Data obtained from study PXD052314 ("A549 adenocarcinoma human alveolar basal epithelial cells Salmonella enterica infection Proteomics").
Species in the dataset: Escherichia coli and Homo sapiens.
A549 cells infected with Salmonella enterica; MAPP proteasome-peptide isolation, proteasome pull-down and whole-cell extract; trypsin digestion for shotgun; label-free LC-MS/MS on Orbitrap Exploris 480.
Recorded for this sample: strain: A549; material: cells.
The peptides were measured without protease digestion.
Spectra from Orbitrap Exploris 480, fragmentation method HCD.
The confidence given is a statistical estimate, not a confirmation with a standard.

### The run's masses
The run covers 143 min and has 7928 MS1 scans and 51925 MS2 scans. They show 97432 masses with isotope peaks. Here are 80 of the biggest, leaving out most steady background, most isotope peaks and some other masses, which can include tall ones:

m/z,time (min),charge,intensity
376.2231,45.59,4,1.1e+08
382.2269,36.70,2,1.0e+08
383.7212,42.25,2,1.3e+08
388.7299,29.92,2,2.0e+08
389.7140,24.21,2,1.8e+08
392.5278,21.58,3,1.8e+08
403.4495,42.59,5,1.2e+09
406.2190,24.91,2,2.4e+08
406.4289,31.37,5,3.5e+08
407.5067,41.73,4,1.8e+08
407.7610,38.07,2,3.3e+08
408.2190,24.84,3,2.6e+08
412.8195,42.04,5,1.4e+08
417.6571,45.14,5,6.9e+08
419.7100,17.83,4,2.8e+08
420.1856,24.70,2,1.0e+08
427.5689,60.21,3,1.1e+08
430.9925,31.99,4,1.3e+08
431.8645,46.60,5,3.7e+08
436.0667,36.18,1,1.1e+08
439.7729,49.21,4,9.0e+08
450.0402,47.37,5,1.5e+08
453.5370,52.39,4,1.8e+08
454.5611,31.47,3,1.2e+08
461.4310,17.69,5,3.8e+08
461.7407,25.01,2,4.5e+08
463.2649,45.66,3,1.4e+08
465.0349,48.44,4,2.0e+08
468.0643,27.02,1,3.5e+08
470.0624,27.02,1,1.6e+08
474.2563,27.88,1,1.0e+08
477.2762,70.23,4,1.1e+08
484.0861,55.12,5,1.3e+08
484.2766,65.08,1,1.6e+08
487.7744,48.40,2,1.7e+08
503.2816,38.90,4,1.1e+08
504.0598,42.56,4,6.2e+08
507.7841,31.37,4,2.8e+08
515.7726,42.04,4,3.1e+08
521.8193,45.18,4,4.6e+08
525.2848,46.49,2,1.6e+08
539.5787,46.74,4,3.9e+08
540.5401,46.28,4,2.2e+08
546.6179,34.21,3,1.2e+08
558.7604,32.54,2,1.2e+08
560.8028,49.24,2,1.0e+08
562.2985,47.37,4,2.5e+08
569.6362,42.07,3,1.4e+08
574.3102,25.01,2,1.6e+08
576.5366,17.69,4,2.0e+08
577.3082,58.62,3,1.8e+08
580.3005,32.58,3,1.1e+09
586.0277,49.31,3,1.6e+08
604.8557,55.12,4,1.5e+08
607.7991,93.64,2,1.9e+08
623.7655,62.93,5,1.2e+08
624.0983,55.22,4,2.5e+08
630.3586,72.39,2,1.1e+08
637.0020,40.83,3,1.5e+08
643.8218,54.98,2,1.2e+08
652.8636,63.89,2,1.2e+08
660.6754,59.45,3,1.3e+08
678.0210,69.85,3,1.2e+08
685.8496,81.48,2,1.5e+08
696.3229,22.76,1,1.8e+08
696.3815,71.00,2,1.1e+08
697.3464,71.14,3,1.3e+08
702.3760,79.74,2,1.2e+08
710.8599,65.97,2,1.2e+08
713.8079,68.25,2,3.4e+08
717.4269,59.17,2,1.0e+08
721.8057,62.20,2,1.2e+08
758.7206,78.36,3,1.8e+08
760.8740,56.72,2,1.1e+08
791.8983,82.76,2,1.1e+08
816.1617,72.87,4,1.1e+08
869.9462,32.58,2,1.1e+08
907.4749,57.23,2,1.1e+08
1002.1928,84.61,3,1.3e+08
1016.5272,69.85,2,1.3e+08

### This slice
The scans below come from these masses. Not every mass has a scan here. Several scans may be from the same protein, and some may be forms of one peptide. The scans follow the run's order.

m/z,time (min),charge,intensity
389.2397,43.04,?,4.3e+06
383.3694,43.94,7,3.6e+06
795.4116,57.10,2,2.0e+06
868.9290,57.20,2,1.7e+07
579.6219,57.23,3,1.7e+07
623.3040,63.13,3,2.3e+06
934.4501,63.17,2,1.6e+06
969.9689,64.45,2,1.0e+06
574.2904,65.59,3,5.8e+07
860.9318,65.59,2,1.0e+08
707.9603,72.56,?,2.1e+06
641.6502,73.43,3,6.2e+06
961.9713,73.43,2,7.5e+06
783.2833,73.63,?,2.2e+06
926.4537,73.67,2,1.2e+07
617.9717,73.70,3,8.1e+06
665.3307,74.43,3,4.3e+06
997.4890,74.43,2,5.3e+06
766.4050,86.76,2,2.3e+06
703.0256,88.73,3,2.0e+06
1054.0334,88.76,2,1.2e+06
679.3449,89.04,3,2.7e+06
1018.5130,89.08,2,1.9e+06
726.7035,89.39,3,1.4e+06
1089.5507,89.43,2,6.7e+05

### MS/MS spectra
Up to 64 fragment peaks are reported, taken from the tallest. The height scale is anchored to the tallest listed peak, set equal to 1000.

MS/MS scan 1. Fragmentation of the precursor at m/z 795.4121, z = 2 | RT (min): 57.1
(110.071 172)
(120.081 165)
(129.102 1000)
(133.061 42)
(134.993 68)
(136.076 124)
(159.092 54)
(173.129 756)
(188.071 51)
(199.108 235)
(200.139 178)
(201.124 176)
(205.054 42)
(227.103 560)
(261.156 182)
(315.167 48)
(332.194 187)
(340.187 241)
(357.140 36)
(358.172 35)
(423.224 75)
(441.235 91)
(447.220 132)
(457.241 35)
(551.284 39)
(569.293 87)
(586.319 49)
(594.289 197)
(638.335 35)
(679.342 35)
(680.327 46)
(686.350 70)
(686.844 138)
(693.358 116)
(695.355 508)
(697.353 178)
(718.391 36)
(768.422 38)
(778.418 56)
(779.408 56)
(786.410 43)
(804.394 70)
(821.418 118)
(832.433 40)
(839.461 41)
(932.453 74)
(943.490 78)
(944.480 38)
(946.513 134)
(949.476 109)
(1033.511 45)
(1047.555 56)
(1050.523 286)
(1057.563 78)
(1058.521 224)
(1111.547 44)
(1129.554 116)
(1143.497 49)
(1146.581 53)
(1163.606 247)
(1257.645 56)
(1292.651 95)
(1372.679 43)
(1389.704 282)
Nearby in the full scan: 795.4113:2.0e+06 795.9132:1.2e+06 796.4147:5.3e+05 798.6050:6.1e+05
First choice: TVPELTQQVFDAKN
Estimated probability: 99%
Also possible: none
From: Tubulin beta chain (TUBB, P07437)
Peak annotations:
120.081 → immonium F
133.061 → y1
173.129 → a2
199.108 → int(PE-CO)
200.139 → int(AK)
201.124 → b2
227.103 → int(PE)
261.156 → y2
315.167 → y3-NH3
332.194 → y3
340.187 → int(PEL)
358.172 → int(TQQ)
441.235 → int(PELT)
447.220 → y4
457.241 → int(TQQV)
569.293 → int(PELTQ)
594.289 → y5
686.350 → y12-H2O++
686.844 → y12-NH3++
693.358 → y6
695.355 → y12++
697.353 → int(PELTQQ)
786.410 → prec-H2O++
804.394 → y7-NH3
821.418 → y7
932.453 → y8-NH3
949.476 → y8
1050.523 → y9
1146.581 → y10-NH3
1163.606 → y10
1292.651 → y11
1372.679 → y12-NH3
1389.704 → y12

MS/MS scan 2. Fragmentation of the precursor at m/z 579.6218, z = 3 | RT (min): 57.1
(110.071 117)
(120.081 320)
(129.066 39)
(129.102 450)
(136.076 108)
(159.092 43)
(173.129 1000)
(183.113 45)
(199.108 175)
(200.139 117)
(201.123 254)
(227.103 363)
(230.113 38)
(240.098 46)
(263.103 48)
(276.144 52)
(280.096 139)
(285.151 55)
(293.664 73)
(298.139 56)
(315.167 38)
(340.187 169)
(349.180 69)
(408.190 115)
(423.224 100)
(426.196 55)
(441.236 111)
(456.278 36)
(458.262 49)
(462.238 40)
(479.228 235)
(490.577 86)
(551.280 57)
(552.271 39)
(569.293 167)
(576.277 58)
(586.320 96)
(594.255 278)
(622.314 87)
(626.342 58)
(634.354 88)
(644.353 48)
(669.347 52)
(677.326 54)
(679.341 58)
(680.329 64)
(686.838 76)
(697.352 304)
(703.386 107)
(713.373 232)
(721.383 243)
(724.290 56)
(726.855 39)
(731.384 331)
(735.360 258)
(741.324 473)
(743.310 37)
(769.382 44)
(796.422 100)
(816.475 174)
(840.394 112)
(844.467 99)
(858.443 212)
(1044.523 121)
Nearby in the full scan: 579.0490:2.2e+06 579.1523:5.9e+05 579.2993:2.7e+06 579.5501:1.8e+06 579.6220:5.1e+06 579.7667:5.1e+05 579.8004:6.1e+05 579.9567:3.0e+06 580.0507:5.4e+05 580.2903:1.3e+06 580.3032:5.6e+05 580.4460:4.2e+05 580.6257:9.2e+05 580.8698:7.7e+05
Relative to scan 1, the neutral mass is about 147.03 Da heavier. Shared peaks include scan 1's b2. Shifted by that mass: that scan's y1 to 280.096 (y2 here), y2 to 408.190 (y3 here), y3 to 479.228 (y4 here), y4 to 594.255 (y5 here), y5 to 741.324 (y6 here).
First choice: TVPELTQQVFDAKNM(ox)
Estimated probability: 99%
Also possible: none
From: Tubulin beta chain (TUBB, P07437)
Peak annotations:
120.081 → immonium F
173.129 → a2
183.113 → b2-H2O
201.123 → b2
280.096 → y2
315.167 → int(DAK)
340.187 → int(PEL)
408.190 → y3
441.236 → int(PELT)
462.238 → int(FDAK)
479.228 → y4
569.293 → int(PELTQ)
594.255 → y5
677.326 → y6-CH4SO
697.352 → int(PELTQQ)
741.324 → y6
840.394 → y7
Probable co-eluting peptide: RWLSTSIPEAQWHSSLARTS (4+, m/z 579.05): y6 634.354, b5 644.353, y7 721.383, b6 731.384, b7 844.467, y8 858.443, y9 1044.523

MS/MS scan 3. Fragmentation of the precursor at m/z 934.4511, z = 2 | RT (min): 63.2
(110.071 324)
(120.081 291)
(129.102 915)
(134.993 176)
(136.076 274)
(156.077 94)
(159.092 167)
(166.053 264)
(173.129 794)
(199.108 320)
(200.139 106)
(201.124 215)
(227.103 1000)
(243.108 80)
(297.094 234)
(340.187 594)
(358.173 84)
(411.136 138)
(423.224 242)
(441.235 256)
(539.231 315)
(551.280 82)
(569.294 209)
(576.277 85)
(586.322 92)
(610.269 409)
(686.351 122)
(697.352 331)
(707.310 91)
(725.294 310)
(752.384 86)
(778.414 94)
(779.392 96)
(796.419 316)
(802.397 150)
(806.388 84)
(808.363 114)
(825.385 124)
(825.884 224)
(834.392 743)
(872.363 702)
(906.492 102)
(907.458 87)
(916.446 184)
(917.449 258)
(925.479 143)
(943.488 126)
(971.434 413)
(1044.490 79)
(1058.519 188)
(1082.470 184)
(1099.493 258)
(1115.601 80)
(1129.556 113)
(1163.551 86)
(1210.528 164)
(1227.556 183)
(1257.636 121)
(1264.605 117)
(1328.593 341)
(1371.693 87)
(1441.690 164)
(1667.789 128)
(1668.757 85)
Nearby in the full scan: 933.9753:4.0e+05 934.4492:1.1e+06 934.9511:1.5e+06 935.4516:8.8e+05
Relative to scan 2, this peptide measures about 131.04 Da heavier. Recurring here: scan 2's b2. Moved by the same mass: that scan's y2 to 411.136 (y3 here), y3 to 539.231 (y4 here), y4 to 610.269 (y5 here), y5 to 725.294 (y6 here), y6 to 872.363 (y7 here).
First choice: TVPELTQQVFDAKNMM(ox)
Estimated probability: 90%
Also possible: TVPELTQQVFDAKNM(ox)M - 10%
Same sequence; the site is what is uncertain.
From: Tubulin beta chain (TUBB, P07437)
Peak annotations, assuming the first:
120.081 → immonium F
166.053 → y1
173.129 → a2
199.108 → int(PE-CO)
200.139 → int(AK)
201.124 → b2
227.103 → int(PE)
297.094 → y2
340.187 → int(PEL)
358.173 → int(TQQ)
411.136 → y3
441.235 → int(PELT)
539.231 → y4
569.294 → int(PELTQ)
610.269 → y5
697.352 → int(PELTQQ)
725.294 → y6
752.384 → b7-NH3
802.397 → y14-CH4SO++
808.363 → y7-CH4SO
825.385 → y14-H2O++
825.884 → y14-NH3++
834.392 → y14++
872.363 → y7
971.434 → y8
1082.470 → y9-NH3
1099.493 → y9
1163.551 → y10-CH4SO
1210.528 → y10-NH3
1227.556 → y10
1264.605 → y11-CH4SO
1328.593 → y11
1441.690 → y12
1667.789 → y14

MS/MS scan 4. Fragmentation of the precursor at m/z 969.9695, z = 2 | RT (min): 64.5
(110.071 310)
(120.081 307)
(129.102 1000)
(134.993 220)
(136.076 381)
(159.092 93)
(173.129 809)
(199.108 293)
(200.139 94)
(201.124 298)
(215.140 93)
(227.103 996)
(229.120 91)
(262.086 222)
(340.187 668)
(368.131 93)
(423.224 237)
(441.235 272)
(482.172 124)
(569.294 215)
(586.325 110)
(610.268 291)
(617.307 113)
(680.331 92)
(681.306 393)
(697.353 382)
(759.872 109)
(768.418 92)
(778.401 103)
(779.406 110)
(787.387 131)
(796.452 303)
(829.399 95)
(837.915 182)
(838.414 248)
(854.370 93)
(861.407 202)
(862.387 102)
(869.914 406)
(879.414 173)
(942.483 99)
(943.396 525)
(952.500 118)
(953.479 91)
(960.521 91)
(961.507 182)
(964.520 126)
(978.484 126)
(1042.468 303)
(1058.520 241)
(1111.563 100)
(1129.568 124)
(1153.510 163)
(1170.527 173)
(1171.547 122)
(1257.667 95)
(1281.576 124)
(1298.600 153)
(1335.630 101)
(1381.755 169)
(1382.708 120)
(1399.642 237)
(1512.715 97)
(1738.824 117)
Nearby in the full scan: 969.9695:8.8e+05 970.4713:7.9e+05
Compared with scan 3, this peptide measures about 71.04 Da heavier. Shared peaks include scan 3's b2. Shifted by that mass: that scan's y2 to 368.131 (y3 here), y3 to 482.172 (y4 here), y4 to 610.268 (y5 here), y5 to 681.306 (y6 here), y7 to 943.396 (y8 here).
First choice: TVPELTQQVFDAKNM(ox)MA
Estimated probability: 50%
Also possible: TVPELTQQVFDAKNMM(ox)A - 50%
Same sequence; the site is what is uncertain.
From: Tubulin beta chain (TUBB, P07437)
Peak annotations, assuming the first:
120.081 → immonium F
173.129 → a2
201.124 → b2
340.187 → int(PEL)
368.131 → y3
441.235 → int(PELT)
482.172 → y4
569.294 → int(PELTQ)
610.268 → y5
617.307 → y6-CH4SO
681.306 → y6
697.353 → int(PELTQQ)
837.915 → y15-CH4SO++
838.414 → y15-CH4SO++ M+1
861.407 → y15-NH3++
869.914 → y15++
943.396 → y8
1042.468 → y9
1153.510 → y10-NH3
1170.527 → y10
1281.576 → y11-NH3
1298.600 → y11
1335.630 → y12-CH4SO
1399.642 → y12
1512.715 → y13
1738.824 → y15

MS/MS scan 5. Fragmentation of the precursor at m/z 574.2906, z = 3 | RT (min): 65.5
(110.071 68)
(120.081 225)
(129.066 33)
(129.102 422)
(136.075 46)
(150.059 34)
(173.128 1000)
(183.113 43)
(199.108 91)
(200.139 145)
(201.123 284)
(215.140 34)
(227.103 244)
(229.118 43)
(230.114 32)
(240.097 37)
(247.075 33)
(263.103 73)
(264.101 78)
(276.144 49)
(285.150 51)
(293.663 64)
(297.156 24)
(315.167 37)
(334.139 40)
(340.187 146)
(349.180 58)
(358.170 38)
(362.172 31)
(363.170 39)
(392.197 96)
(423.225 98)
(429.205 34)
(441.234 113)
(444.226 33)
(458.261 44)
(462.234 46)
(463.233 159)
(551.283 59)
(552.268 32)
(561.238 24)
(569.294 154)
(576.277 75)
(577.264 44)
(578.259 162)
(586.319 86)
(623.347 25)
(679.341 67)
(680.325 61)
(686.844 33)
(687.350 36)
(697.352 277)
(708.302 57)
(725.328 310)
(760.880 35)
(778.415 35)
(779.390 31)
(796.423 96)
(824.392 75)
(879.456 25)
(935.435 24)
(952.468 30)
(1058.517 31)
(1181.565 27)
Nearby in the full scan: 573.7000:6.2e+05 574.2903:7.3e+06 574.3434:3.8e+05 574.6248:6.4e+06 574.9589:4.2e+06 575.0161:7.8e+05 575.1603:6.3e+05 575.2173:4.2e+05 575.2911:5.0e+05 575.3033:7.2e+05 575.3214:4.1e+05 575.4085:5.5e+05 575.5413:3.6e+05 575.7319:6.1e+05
Compared with scan 2, the neutral mass is about 15.99 Da lighter. Recurring here: scan 2's b2. Shifted by that mass: that scan's y2 to 264.101, y3 to 392.197, y4 to 463.233, y5 to 578.259, y6 to 725.328.
First choice: TVPELTQQVFDAKNM
Estimated probability: 99%
Also possible: none
From: Tubulin beta chain (TUBB, P07437)
Peak annotations:
120.081 → immonium F
150.059 → y1
173.128 → a2
183.113 → b2-H2O
199.108 → int(PE-CO)
200.139 → int(AK)
201.123 → b2
215.140 → int(LT)
227.103 → int(PE)
230.114 → int(TQ)
247.075 → y2-NH3
263.103 → int(FD)
264.101 → y2
315.167 → int(DAK)
334.139 → int(FDA)
340.187 → int(PEL)
358.170 → int(TQQ)
362.172 → int(VFD)
363.170 → y6++
392.197 → y3
441.234 → int(PELT)
462.234 → int(FDAK)
463.233 → y4
561.238 → y5-NH3
569.294 → int(PELTQ)
578.259 → y5
623.347 → b6-H2O
697.352 → int(PELTQQ)
708.302 → y6-NH3
725.328 → y6
760.880 → y13++
824.392 → y7
879.456 → b8-H2O
935.435 → y8-NH3
952.468 → y8
1181.565 → y10

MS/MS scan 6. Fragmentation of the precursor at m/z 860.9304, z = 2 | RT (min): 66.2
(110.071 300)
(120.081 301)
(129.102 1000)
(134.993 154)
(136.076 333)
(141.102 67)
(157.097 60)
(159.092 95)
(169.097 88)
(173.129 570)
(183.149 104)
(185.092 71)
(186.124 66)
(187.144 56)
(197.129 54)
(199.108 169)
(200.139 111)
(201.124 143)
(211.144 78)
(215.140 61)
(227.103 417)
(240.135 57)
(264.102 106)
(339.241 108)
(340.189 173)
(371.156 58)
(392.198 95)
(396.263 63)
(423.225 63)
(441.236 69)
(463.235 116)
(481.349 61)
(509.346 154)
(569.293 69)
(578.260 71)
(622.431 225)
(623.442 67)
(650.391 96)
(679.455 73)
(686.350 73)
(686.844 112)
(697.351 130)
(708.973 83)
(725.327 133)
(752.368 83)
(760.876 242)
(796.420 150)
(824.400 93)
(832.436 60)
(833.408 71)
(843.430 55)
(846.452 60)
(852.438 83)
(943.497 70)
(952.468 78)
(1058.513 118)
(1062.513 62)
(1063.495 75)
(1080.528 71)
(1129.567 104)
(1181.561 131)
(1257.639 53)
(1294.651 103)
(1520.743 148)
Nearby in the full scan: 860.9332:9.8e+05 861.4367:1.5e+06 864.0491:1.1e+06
The same neutral mass as scan 5, in a different charge state. Recurring here: scan 5's y3, y4, y5, y6, y7, y8, y10 and y13++.
First choice: TVPELTQQVFDAKNM
Estimated probability: 99%
Also possible: none
From: Tubulin beta chain (TUBB, P07437)
Peak annotations:
120.081 → immonium F
173.129 → a2
201.124 → b2
264.102 → y2
340.189 → int(PEL)
392.198 → y3
441.236 → int(PELT)
463.235 → y4
569.293 → int(PELTQ)
578.260 → y5
697.351 → int(PELTQQ)
725.327 → y6
760.876 → y13++
824.400 → y7
952.468 → y8
1062.513 → y9-H2O
1063.495 → y9-NH3
1080.528 → y9
1181.561 → y10
1294.651 → y11
1520.743 → y13

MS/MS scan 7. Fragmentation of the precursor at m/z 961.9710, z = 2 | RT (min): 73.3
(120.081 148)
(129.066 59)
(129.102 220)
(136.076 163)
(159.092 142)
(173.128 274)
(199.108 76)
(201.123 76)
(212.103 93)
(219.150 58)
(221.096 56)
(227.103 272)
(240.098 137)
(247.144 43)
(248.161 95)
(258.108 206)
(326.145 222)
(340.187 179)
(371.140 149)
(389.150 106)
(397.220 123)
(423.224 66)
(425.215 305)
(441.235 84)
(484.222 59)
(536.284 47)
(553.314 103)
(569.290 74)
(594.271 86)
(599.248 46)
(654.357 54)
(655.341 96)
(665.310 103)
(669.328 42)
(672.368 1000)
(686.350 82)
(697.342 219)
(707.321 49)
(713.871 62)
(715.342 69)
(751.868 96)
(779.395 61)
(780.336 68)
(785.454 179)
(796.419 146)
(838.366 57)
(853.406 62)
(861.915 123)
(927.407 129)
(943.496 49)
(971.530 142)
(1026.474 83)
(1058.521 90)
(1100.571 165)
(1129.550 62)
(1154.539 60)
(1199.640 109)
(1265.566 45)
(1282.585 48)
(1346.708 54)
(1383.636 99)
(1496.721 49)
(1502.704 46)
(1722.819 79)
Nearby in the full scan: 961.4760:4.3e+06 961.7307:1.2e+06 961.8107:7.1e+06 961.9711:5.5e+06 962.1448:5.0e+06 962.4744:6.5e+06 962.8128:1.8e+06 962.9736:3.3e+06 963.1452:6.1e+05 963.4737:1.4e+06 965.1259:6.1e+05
Against scan 5, the neutral mass is about 202.08 Da heavier. The peaks in common include scan 5's b2. Shifted by that mass: that scan's y3 to 594.271 (y5 here), y4 to 665.310 (y6 here), y5 to 780.336 (y7 here), y6 to 927.407 (y8 here), y7 to 1026.474 (y9 here).
First choice: TVPELTQQVFDAKNMMA
Estimated probability: 99%
Also possible: none
From: Tubulin beta chain (TUBB, P07437)
Peak annotations:
120.081 → immonium F
173.128 → a2
201.123 → b2
221.096 → y2
340.187 → int(PEL)
441.235 → int(PELT)
569.290 → int(PELTQ)
594.271 → y5
665.310 → y6
780.336 → y7
853.406 → y15-NH3++
861.915 → y15++
927.407 → y8
1026.474 → y9
1154.539 → y10
1265.566 → y11-NH3
1282.585 → y11
1383.636 → y12
1496.721 → y13
1722.819 → y15
Probable co-eluting peptide: EQMLNVQNKNSSYFVEWIPNNVKT (3+, m/z 961.48): y2 248.161, b2 258.108, b3 389.150, y6 672.368, b6 715.342, y7 785.454, y8 971.530, y9 1100.571, y10 1199.640, y11 1346.708

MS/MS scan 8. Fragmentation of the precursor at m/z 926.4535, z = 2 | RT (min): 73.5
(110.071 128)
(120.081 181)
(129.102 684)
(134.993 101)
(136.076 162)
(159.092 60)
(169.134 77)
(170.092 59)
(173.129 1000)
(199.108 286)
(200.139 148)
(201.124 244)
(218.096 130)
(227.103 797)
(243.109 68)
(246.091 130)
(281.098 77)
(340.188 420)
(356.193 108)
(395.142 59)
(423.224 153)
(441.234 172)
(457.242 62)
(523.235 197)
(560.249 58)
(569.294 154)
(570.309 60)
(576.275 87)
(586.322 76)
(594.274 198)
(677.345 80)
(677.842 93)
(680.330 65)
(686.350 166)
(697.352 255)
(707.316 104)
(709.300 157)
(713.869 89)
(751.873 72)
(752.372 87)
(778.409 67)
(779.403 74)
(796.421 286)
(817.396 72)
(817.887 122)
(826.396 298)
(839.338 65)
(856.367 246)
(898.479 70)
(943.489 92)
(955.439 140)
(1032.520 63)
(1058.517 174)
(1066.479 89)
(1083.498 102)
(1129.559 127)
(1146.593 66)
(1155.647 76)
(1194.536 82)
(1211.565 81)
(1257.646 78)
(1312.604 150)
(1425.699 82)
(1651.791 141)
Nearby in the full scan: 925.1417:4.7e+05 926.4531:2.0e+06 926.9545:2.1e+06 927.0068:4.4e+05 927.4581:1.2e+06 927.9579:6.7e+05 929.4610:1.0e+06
Compared with scan 3, this peptide measures about 16.00 Da lighter. Shared peaks include that scan's b2. Shifted by that mass: that scan's y2 to 281.098, y3 to 395.142, y4 to 523.235, y5 to 594.274, y6 to 709.300.
First choice: TVPELTQQVFDAKNMM
Estimated probability: 99%
Also possible: none
From: Tubulin beta chain (TUBB, P07437)
Peak annotations:
120.081 → immonium F
173.129 → a2
201.124 → b2
281.098 → y2
340.188 → int(PEL)
356.193 → int(QQV)
395.142 → y3
441.234 → int(PELT)
457.242 → int(TQQV)
523.235 → y4
569.294 → int(PELTQ)
594.274 → y5
697.352 → int(PELTQQ)
709.300 → y6
817.396 → y14-H2O++
817.887 → y14-NH3++
826.396 → y14++
839.338 → y7-NH3
856.367 → y7
955.439 → y8
1066.479 → y9-NH3
1083.498 → y9
1194.536 → y10-NH3
1211.565 → y10
1312.604 → y11
1425.699 → y12
1651.791 → y14

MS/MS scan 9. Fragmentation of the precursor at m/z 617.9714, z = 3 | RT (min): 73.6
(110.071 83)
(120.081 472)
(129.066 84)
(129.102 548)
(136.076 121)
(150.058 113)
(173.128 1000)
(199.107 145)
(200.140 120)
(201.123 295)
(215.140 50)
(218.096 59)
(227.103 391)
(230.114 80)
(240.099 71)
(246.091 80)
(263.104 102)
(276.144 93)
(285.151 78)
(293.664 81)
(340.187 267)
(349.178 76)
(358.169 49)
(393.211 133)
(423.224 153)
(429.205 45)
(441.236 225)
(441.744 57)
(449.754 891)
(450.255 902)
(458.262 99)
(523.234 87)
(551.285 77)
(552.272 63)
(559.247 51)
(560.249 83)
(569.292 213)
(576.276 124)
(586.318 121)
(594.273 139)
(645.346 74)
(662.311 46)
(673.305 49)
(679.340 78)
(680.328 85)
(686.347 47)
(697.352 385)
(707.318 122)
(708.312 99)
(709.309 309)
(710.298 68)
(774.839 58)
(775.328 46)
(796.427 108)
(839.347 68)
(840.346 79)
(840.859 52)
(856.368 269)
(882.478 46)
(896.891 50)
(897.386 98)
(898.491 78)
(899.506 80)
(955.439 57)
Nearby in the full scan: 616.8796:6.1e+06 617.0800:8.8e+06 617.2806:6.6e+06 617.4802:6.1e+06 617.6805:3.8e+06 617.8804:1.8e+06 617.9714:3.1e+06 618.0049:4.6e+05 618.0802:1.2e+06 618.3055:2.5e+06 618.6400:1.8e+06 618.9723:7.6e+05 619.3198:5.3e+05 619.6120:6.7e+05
Same neutral mass as scan 8, at another charge and at about the same time. The peaks in common include scan 8's b2, y4, y5, y7 and y8.
First choice: TVPELTQQVFDAKNMM
Estimated probability: 90%
Also possible: none
From: Tubulin beta chain (TUBB, P07437)
Peak annotations:
120.081 → immonium F
150.058 → y1
173.128 → a2
201.123 → b2
340.187 → int(PEL)
358.169 → int(TQQ)
441.236 → int(PELT)
523.234 → y4
569.292 → int(PELTQ)
594.273 → y5
697.352 → int(PELTQQ)
839.347 → y7-NH3
856.368 → y7
955.439 → y8

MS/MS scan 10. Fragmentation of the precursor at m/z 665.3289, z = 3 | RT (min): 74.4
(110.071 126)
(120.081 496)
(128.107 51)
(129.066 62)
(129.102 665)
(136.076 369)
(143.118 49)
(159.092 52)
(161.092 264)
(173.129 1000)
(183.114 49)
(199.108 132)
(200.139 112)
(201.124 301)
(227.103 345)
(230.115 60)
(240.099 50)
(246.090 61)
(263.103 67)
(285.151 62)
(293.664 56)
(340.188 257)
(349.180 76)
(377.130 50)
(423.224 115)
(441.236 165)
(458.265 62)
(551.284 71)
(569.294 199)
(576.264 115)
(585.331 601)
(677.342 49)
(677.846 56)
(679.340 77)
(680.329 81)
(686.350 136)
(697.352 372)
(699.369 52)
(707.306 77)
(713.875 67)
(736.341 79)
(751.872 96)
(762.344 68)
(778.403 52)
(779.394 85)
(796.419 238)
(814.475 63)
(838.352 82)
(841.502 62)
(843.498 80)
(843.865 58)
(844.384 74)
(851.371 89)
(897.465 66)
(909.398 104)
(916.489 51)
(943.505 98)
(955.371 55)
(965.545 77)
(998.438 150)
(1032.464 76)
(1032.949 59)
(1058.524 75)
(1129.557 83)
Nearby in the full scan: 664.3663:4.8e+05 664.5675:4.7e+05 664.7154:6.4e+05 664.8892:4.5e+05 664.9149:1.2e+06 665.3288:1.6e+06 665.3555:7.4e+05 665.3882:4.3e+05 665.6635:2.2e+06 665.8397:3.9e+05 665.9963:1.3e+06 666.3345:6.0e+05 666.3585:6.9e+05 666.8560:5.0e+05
Compared with scan 7, this peptide measures about 71.04 Da heavier. The peaks in common include scan 7's b2. Shifted by that mass: that scan's y6 to 736.341 (y7 here), y7 to 851.371 (y8 here), y8 to 998.438 (y9 here).
First choice: TVPELTQQVFDAKNMMAA
Estimated probability: 90%
Also possible: none
From: Tubulin beta chain (TUBB, P07437)
Peak annotations:
120.081 → immonium F
161.092 → y2
173.129 → a2
183.114 → b2-H2O
201.124 → b2
340.188 → int(PEL)
377.130 → int(NMM)
441.236 → int(PELT)
569.294 → int(PELTQ)
697.352 → int(PELTQQ)
736.341 → y7
851.371 → y8
897.465 → b8
998.438 → y9

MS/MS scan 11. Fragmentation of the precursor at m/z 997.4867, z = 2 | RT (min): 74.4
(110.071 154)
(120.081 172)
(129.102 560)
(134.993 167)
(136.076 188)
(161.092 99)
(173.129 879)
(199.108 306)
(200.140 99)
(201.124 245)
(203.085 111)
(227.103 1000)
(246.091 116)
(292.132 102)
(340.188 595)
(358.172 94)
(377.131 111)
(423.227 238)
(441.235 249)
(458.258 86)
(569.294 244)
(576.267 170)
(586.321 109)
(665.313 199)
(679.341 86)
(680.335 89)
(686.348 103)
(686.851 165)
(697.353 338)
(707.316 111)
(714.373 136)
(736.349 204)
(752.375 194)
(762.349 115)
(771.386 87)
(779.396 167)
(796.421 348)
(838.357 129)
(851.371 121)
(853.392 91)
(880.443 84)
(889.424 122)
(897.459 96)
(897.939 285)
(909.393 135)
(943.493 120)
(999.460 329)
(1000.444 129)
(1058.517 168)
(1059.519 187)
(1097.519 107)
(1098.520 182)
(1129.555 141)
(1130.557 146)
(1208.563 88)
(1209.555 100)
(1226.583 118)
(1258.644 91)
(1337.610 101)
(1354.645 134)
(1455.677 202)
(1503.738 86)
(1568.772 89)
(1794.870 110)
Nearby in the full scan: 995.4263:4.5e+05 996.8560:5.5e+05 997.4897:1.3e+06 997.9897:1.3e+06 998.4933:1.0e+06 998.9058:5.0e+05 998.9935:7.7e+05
Same neutral mass as scan 10, at another charge and at about the same time. Recurring here: that scan's b2, b8, y2, y7 and y8.
First choice: TVPELTQQVFDAKNMMAA
Estimated probability: 90%
Also possible: none
From: Tubulin beta chain (TUBB, P07437)
Peak annotations:
120.081 → immonium F
161.092 → y2
173.129 → a2
201.124 → b2
292.132 → y3
340.188 → int(PEL)
358.172 → int(TQQ)
377.131 → int(NMM)
441.235 → int(PELT)
569.294 → int(PELTQ)
665.313 → y6
697.353 → int(PELTQQ)
736.349 → y7
752.375 → b7-NH3
851.371 → y8
880.443 → b8-NH3
897.459 → b8
1097.519 → y10
1208.563 → y11-NH3
1258.644 → b11

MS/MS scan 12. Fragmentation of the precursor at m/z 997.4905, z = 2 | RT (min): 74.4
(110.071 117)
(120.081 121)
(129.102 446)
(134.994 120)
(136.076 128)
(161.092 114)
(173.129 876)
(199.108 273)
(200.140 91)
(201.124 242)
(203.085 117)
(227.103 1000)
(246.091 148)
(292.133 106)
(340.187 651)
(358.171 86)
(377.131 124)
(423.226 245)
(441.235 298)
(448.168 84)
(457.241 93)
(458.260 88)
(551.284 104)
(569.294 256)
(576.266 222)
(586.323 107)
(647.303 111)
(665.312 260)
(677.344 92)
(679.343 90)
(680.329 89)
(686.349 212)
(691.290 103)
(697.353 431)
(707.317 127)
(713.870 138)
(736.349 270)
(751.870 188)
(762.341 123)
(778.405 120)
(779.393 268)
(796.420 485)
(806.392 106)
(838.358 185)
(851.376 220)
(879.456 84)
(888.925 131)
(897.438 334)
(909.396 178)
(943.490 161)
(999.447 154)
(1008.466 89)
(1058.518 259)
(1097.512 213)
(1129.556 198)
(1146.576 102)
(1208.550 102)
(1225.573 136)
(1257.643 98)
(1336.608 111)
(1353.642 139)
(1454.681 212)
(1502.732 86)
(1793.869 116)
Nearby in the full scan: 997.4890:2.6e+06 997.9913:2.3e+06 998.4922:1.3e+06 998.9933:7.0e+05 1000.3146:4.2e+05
Same neutral mass as scan 10, in a different charge state and at about the same time. The peaks in common include scan 10's b2, y2, y7 and y8.
First choice: TVPELTQQVFDAKNMMAA
Estimated probability: 99%
Also possible: none
From: Tubulin beta chain (TUBB, P07437)
Peak annotations:
120.081 → immonium F
161.092 → y2
173.129 → a2
201.124 → b2
292.133 → y3
340.187 → int(PEL)
358.171 → int(TQQ)
377.131 → int(NMM)
441.235 → int(PELT)
448.168 → int(NMMA)
457.241 → int(TQQV)
569.294 → int(PELTQ)
665.312 → y6
697.353 → int(PELTQQ)
736.349 → y7
851.376 → y8
879.456 → b8-H2O
888.925 → y16-NH3++
897.438 → y16++
1097.512 → y10
1208.550 → y11-NH3
1225.573 → y11
1336.608 → y12-NH3
1353.642 → y12
1454.681 → y13
1793.869 → y16

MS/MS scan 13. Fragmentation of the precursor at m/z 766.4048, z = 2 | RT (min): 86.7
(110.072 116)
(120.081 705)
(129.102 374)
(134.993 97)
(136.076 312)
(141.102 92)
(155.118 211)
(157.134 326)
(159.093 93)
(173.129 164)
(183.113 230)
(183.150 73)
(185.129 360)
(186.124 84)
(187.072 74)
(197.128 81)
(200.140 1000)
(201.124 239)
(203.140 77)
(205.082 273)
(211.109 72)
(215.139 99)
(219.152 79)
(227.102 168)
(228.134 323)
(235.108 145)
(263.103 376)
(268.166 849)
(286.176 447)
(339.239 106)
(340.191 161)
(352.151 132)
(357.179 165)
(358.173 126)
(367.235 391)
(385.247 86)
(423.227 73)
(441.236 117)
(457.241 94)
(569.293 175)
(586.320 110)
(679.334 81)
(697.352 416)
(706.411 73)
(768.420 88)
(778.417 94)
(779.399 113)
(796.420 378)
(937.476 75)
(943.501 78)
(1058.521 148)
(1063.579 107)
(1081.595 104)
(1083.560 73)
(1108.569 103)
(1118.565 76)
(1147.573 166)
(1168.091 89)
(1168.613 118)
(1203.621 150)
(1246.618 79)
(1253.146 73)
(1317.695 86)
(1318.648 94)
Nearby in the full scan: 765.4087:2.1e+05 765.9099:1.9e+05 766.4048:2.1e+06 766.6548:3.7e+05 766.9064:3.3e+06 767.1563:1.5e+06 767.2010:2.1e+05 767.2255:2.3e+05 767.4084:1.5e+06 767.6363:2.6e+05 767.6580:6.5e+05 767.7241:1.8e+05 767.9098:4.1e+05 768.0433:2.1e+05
First choice: ALTVPELTQQVFDA
Estimated probability: 90%
Also possible: none
From: Tubulin beta chain (TUBB, P07437)
Peak annotations:
120.081 → immonium F
157.134 → a2
185.129 → b2
187.072 → y2-H2O
205.082 → y2
268.166 → b3-H2O
286.176 → b3
352.151 → y3
358.173 → int(TQQ)
367.235 → b4-H2O
385.247 → b4
441.236 → int(PELT)
457.241 → int(TQQV)
569.293 → int(PELTQ)
697.352 → int(PELTQQ)
706.411 → b7-H2O
1063.579 → b10-H2O
1081.595 → b10
1147.573 → y10
1246.618 → y11

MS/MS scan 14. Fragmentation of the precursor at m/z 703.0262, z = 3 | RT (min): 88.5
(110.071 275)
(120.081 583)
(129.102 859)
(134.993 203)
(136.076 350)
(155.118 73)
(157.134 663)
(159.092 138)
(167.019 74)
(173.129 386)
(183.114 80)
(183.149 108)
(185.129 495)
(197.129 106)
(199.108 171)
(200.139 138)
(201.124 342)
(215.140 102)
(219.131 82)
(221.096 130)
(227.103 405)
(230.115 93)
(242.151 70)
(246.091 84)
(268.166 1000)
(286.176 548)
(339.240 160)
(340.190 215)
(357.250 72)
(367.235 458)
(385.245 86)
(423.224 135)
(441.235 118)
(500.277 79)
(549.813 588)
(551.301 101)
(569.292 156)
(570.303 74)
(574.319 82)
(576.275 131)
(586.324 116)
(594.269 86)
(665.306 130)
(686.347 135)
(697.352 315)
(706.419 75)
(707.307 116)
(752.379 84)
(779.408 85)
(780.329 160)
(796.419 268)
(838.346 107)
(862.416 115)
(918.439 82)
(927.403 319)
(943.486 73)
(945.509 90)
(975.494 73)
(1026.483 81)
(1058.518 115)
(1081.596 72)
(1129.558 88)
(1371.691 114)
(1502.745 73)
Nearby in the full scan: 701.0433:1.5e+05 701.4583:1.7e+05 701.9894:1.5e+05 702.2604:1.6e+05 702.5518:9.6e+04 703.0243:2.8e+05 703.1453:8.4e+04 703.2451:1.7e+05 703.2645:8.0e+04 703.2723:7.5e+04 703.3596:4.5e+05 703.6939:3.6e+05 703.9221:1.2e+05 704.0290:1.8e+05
Against scan 7, the neutral mass is about 184.13 Da heavier. The peaks in common include scan 7's y2, y5, y6, y7, y8 and y9. Shifted by that mass: that scan's b2 to 385.245 (b4 here).
First choice: ALTVPELTQQVFDAKNMMA
Estimated probability: 99%
Also possible: none
From: Tubulin beta chain (TUBB, P07437)
Peak annotations:
120.081 → immonium F
157.134 → a2
173.129 → int(TV-CO)
183.114 → int(TV-H2O)
185.129 → b2
197.129 → int(VP)
199.108 → int(PE-CO)
200.139 → int(AK)
201.124 → int(TV)
215.140 → int(LT)
221.096 → y2
227.103 → int(PE)
230.115 → int(TQ)
246.091 → int(NM)
268.166 → b3-H2O
286.176 → b3
340.190 → int(PEL)
357.250 → a4
367.235 → b4-H2O
385.245 → b4
441.235 → int(PELT)
569.292 → int(PELTQ)
594.269 → y5
665.306 → y6
697.352 → prec-NH3+++
706.419 → b7-H2O
780.329 → y7
927.403 → y8
1026.483 → y9
1081.596 → b10

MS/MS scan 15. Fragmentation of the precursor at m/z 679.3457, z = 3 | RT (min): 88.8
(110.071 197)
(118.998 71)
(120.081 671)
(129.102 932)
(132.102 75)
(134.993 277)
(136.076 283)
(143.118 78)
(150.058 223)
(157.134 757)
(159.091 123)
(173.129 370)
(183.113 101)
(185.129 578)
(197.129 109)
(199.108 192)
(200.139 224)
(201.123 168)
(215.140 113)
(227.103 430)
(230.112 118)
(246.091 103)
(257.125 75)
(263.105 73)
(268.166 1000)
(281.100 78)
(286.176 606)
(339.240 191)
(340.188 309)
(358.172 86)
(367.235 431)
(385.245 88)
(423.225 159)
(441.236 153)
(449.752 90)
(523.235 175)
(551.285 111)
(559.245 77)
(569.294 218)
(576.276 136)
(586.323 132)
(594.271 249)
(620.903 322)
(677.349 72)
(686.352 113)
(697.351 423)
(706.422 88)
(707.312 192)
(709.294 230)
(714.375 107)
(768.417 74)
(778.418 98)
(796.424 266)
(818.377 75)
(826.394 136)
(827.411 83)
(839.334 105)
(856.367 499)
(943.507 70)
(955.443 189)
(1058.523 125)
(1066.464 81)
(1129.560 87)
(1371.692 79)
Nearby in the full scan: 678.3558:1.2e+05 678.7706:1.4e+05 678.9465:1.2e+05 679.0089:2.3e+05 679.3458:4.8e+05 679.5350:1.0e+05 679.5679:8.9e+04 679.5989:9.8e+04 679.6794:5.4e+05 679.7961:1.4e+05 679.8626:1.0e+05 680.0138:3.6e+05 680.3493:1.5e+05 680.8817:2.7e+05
Compared with scan 14, the neutral mass is about 71.04 Da lighter. The peaks in common include scan 14's b2, b3 and b4. Moved by the same mass: scan 14's y2 to 150.058 (y1 here), y5 to 523.235 (y4 here), y6 to 594.271 (y5 here), y7 to 709.294 (y6 here), y8 to 856.367 (y7 here).
First choice: ALTVPELTQQVFDAKNMM
Estimated probability: 99%
Also possible: none
From: Tubulin beta chain (TUBB, P07437)
Peak annotations:
120.081 → immonium F
150.058 → y1
157.134 → a2
173.129 → int(TV-CO)
183.113 → int(TV-H2O)
185.129 → b2
197.129 → int(VP)
199.108 → int(PE-CO)
200.139 → int(AK)
201.123 → int(TV)
215.140 → int(LT)
227.103 → int(PE)
230.112 → int(TQ)
246.091 → int(NM)
257.125 → int(QQ)
263.105 → int(FD)
268.166 → b3-H2O
281.100 → y2
286.176 → b3
340.188 → int(PEL)
358.172 → int(TQQ)
367.235 → b4-H2O
385.245 → b4
441.236 → int(PELT)
523.235 → y4
569.294 → int(PELTQ)
594.271 → y5
697.351 → int(PELTQQ)
706.422 → b7-H2O
709.294 → y6
826.394 → y14++
839.334 → y7-NH3
856.367 → y7
955.443 → y8
1066.464 → y9-NH3

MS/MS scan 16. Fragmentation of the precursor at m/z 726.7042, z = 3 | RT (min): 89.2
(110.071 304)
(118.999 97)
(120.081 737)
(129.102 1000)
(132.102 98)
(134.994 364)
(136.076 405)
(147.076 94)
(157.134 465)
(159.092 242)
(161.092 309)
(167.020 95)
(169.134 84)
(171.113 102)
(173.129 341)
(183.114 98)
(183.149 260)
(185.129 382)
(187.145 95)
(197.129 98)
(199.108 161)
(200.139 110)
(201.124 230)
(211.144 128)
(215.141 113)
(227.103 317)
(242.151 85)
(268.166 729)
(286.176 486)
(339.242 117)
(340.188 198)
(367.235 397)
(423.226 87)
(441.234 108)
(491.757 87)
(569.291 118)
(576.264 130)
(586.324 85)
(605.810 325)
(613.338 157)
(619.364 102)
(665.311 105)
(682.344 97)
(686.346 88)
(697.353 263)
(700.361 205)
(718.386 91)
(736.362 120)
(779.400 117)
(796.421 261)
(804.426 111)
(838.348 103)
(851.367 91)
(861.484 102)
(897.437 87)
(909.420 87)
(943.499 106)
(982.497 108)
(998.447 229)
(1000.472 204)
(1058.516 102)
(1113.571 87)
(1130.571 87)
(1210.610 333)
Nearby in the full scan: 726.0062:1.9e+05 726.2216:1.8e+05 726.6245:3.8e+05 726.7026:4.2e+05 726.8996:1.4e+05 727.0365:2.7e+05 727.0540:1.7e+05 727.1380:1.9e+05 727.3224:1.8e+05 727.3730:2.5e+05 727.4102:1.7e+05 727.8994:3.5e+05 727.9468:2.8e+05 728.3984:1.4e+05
Relative to scan 14, the neutral mass is about 71.03 Da heavier. The peaks in common include that scan's b2 and b3. Shifted by that mass: scan 14's y5 to 665.311 (y6 here), y7 to 851.367 (y8 here), y8 to 998.447 (y9 here).
First choice: ALTVPELTQQVFDAKNMMAA
Estimated probability: 90%
Also possible: none
From: Tubulin beta chain (TUBB, P07437)
Peak annotations:
120.081 → immonium F
157.134 → a2
161.092 → y2
185.129 → b2
268.166 → b3-H2O
286.176 → b3
340.188 → int(PEL)
367.235 → b4-H2O
441.234 → int(PELT)
569.291 → int(PELTQ)
665.311 → y6
697.353 → int(PELTQQ)
851.367 → y8
897.437 → y16++
998.447 → y9

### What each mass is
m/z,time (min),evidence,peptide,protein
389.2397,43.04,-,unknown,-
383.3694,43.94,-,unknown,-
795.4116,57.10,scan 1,TVPELTQQVFDAKN,TUBB
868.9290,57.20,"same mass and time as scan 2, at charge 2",TVPELTQQVFDAKNM(ox),TUBB
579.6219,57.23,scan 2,TVPELTQQVFDAKNM(ox),TUBB
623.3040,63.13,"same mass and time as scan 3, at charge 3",TVPELTQQVFDAKNMM(ox) (site uncertain),TUBB
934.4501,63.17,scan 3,TVPELTQQVFDAKNMM(ox) (site uncertain),TUBB
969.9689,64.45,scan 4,TVPELTQQVFDAKNM(ox)MA (site uncertain),TUBB
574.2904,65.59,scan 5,TVPELTQQVFDAKNM,TUBB
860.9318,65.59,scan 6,TVPELTQQVFDAKNM,TUBB
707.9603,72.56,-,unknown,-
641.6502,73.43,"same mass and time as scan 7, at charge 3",TVPELTQQVFDAKNMMA,TUBB
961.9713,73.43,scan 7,TVPELTQQVFDAKNMMA,TUBB
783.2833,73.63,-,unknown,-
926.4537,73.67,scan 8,TVPELTQQVFDAKNMM,TUBB
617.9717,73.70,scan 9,TVPELTQQVFDAKNMM,TUBB
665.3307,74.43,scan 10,TVPELTQQVFDAKNMMAA,TUBB
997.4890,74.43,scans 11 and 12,TVPELTQQVFDAKNMMAA,TUBB
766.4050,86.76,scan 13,ALTVPELTQQVFDA,TUBB
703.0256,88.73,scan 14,ALTVPELTQQVFDAKNMMA,TUBB
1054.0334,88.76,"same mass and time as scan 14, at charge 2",ALTVPELTQQVFDAKNMMA,TUBB
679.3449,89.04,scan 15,ALTVPELTQQVFDAKNMM,TUBB
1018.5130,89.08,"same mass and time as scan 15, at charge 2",ALTVPELTQQVFDAKNMM,TUBB
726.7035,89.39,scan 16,ALTVPELTQQVFDAKNMMAA,TUBB
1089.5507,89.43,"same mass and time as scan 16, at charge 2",ALTVPELTQQVFDAKNMMAA,TUBB

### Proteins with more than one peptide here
- Scans 1, 2, 3, 4, 5, 6, 7, 8, 9, 10, 11, 12, 13, 14, 15 and 16: 9 peptides of Tubulin beta chain (TUBB, P07437). These scans cover residues 283-302 of its 444 residues.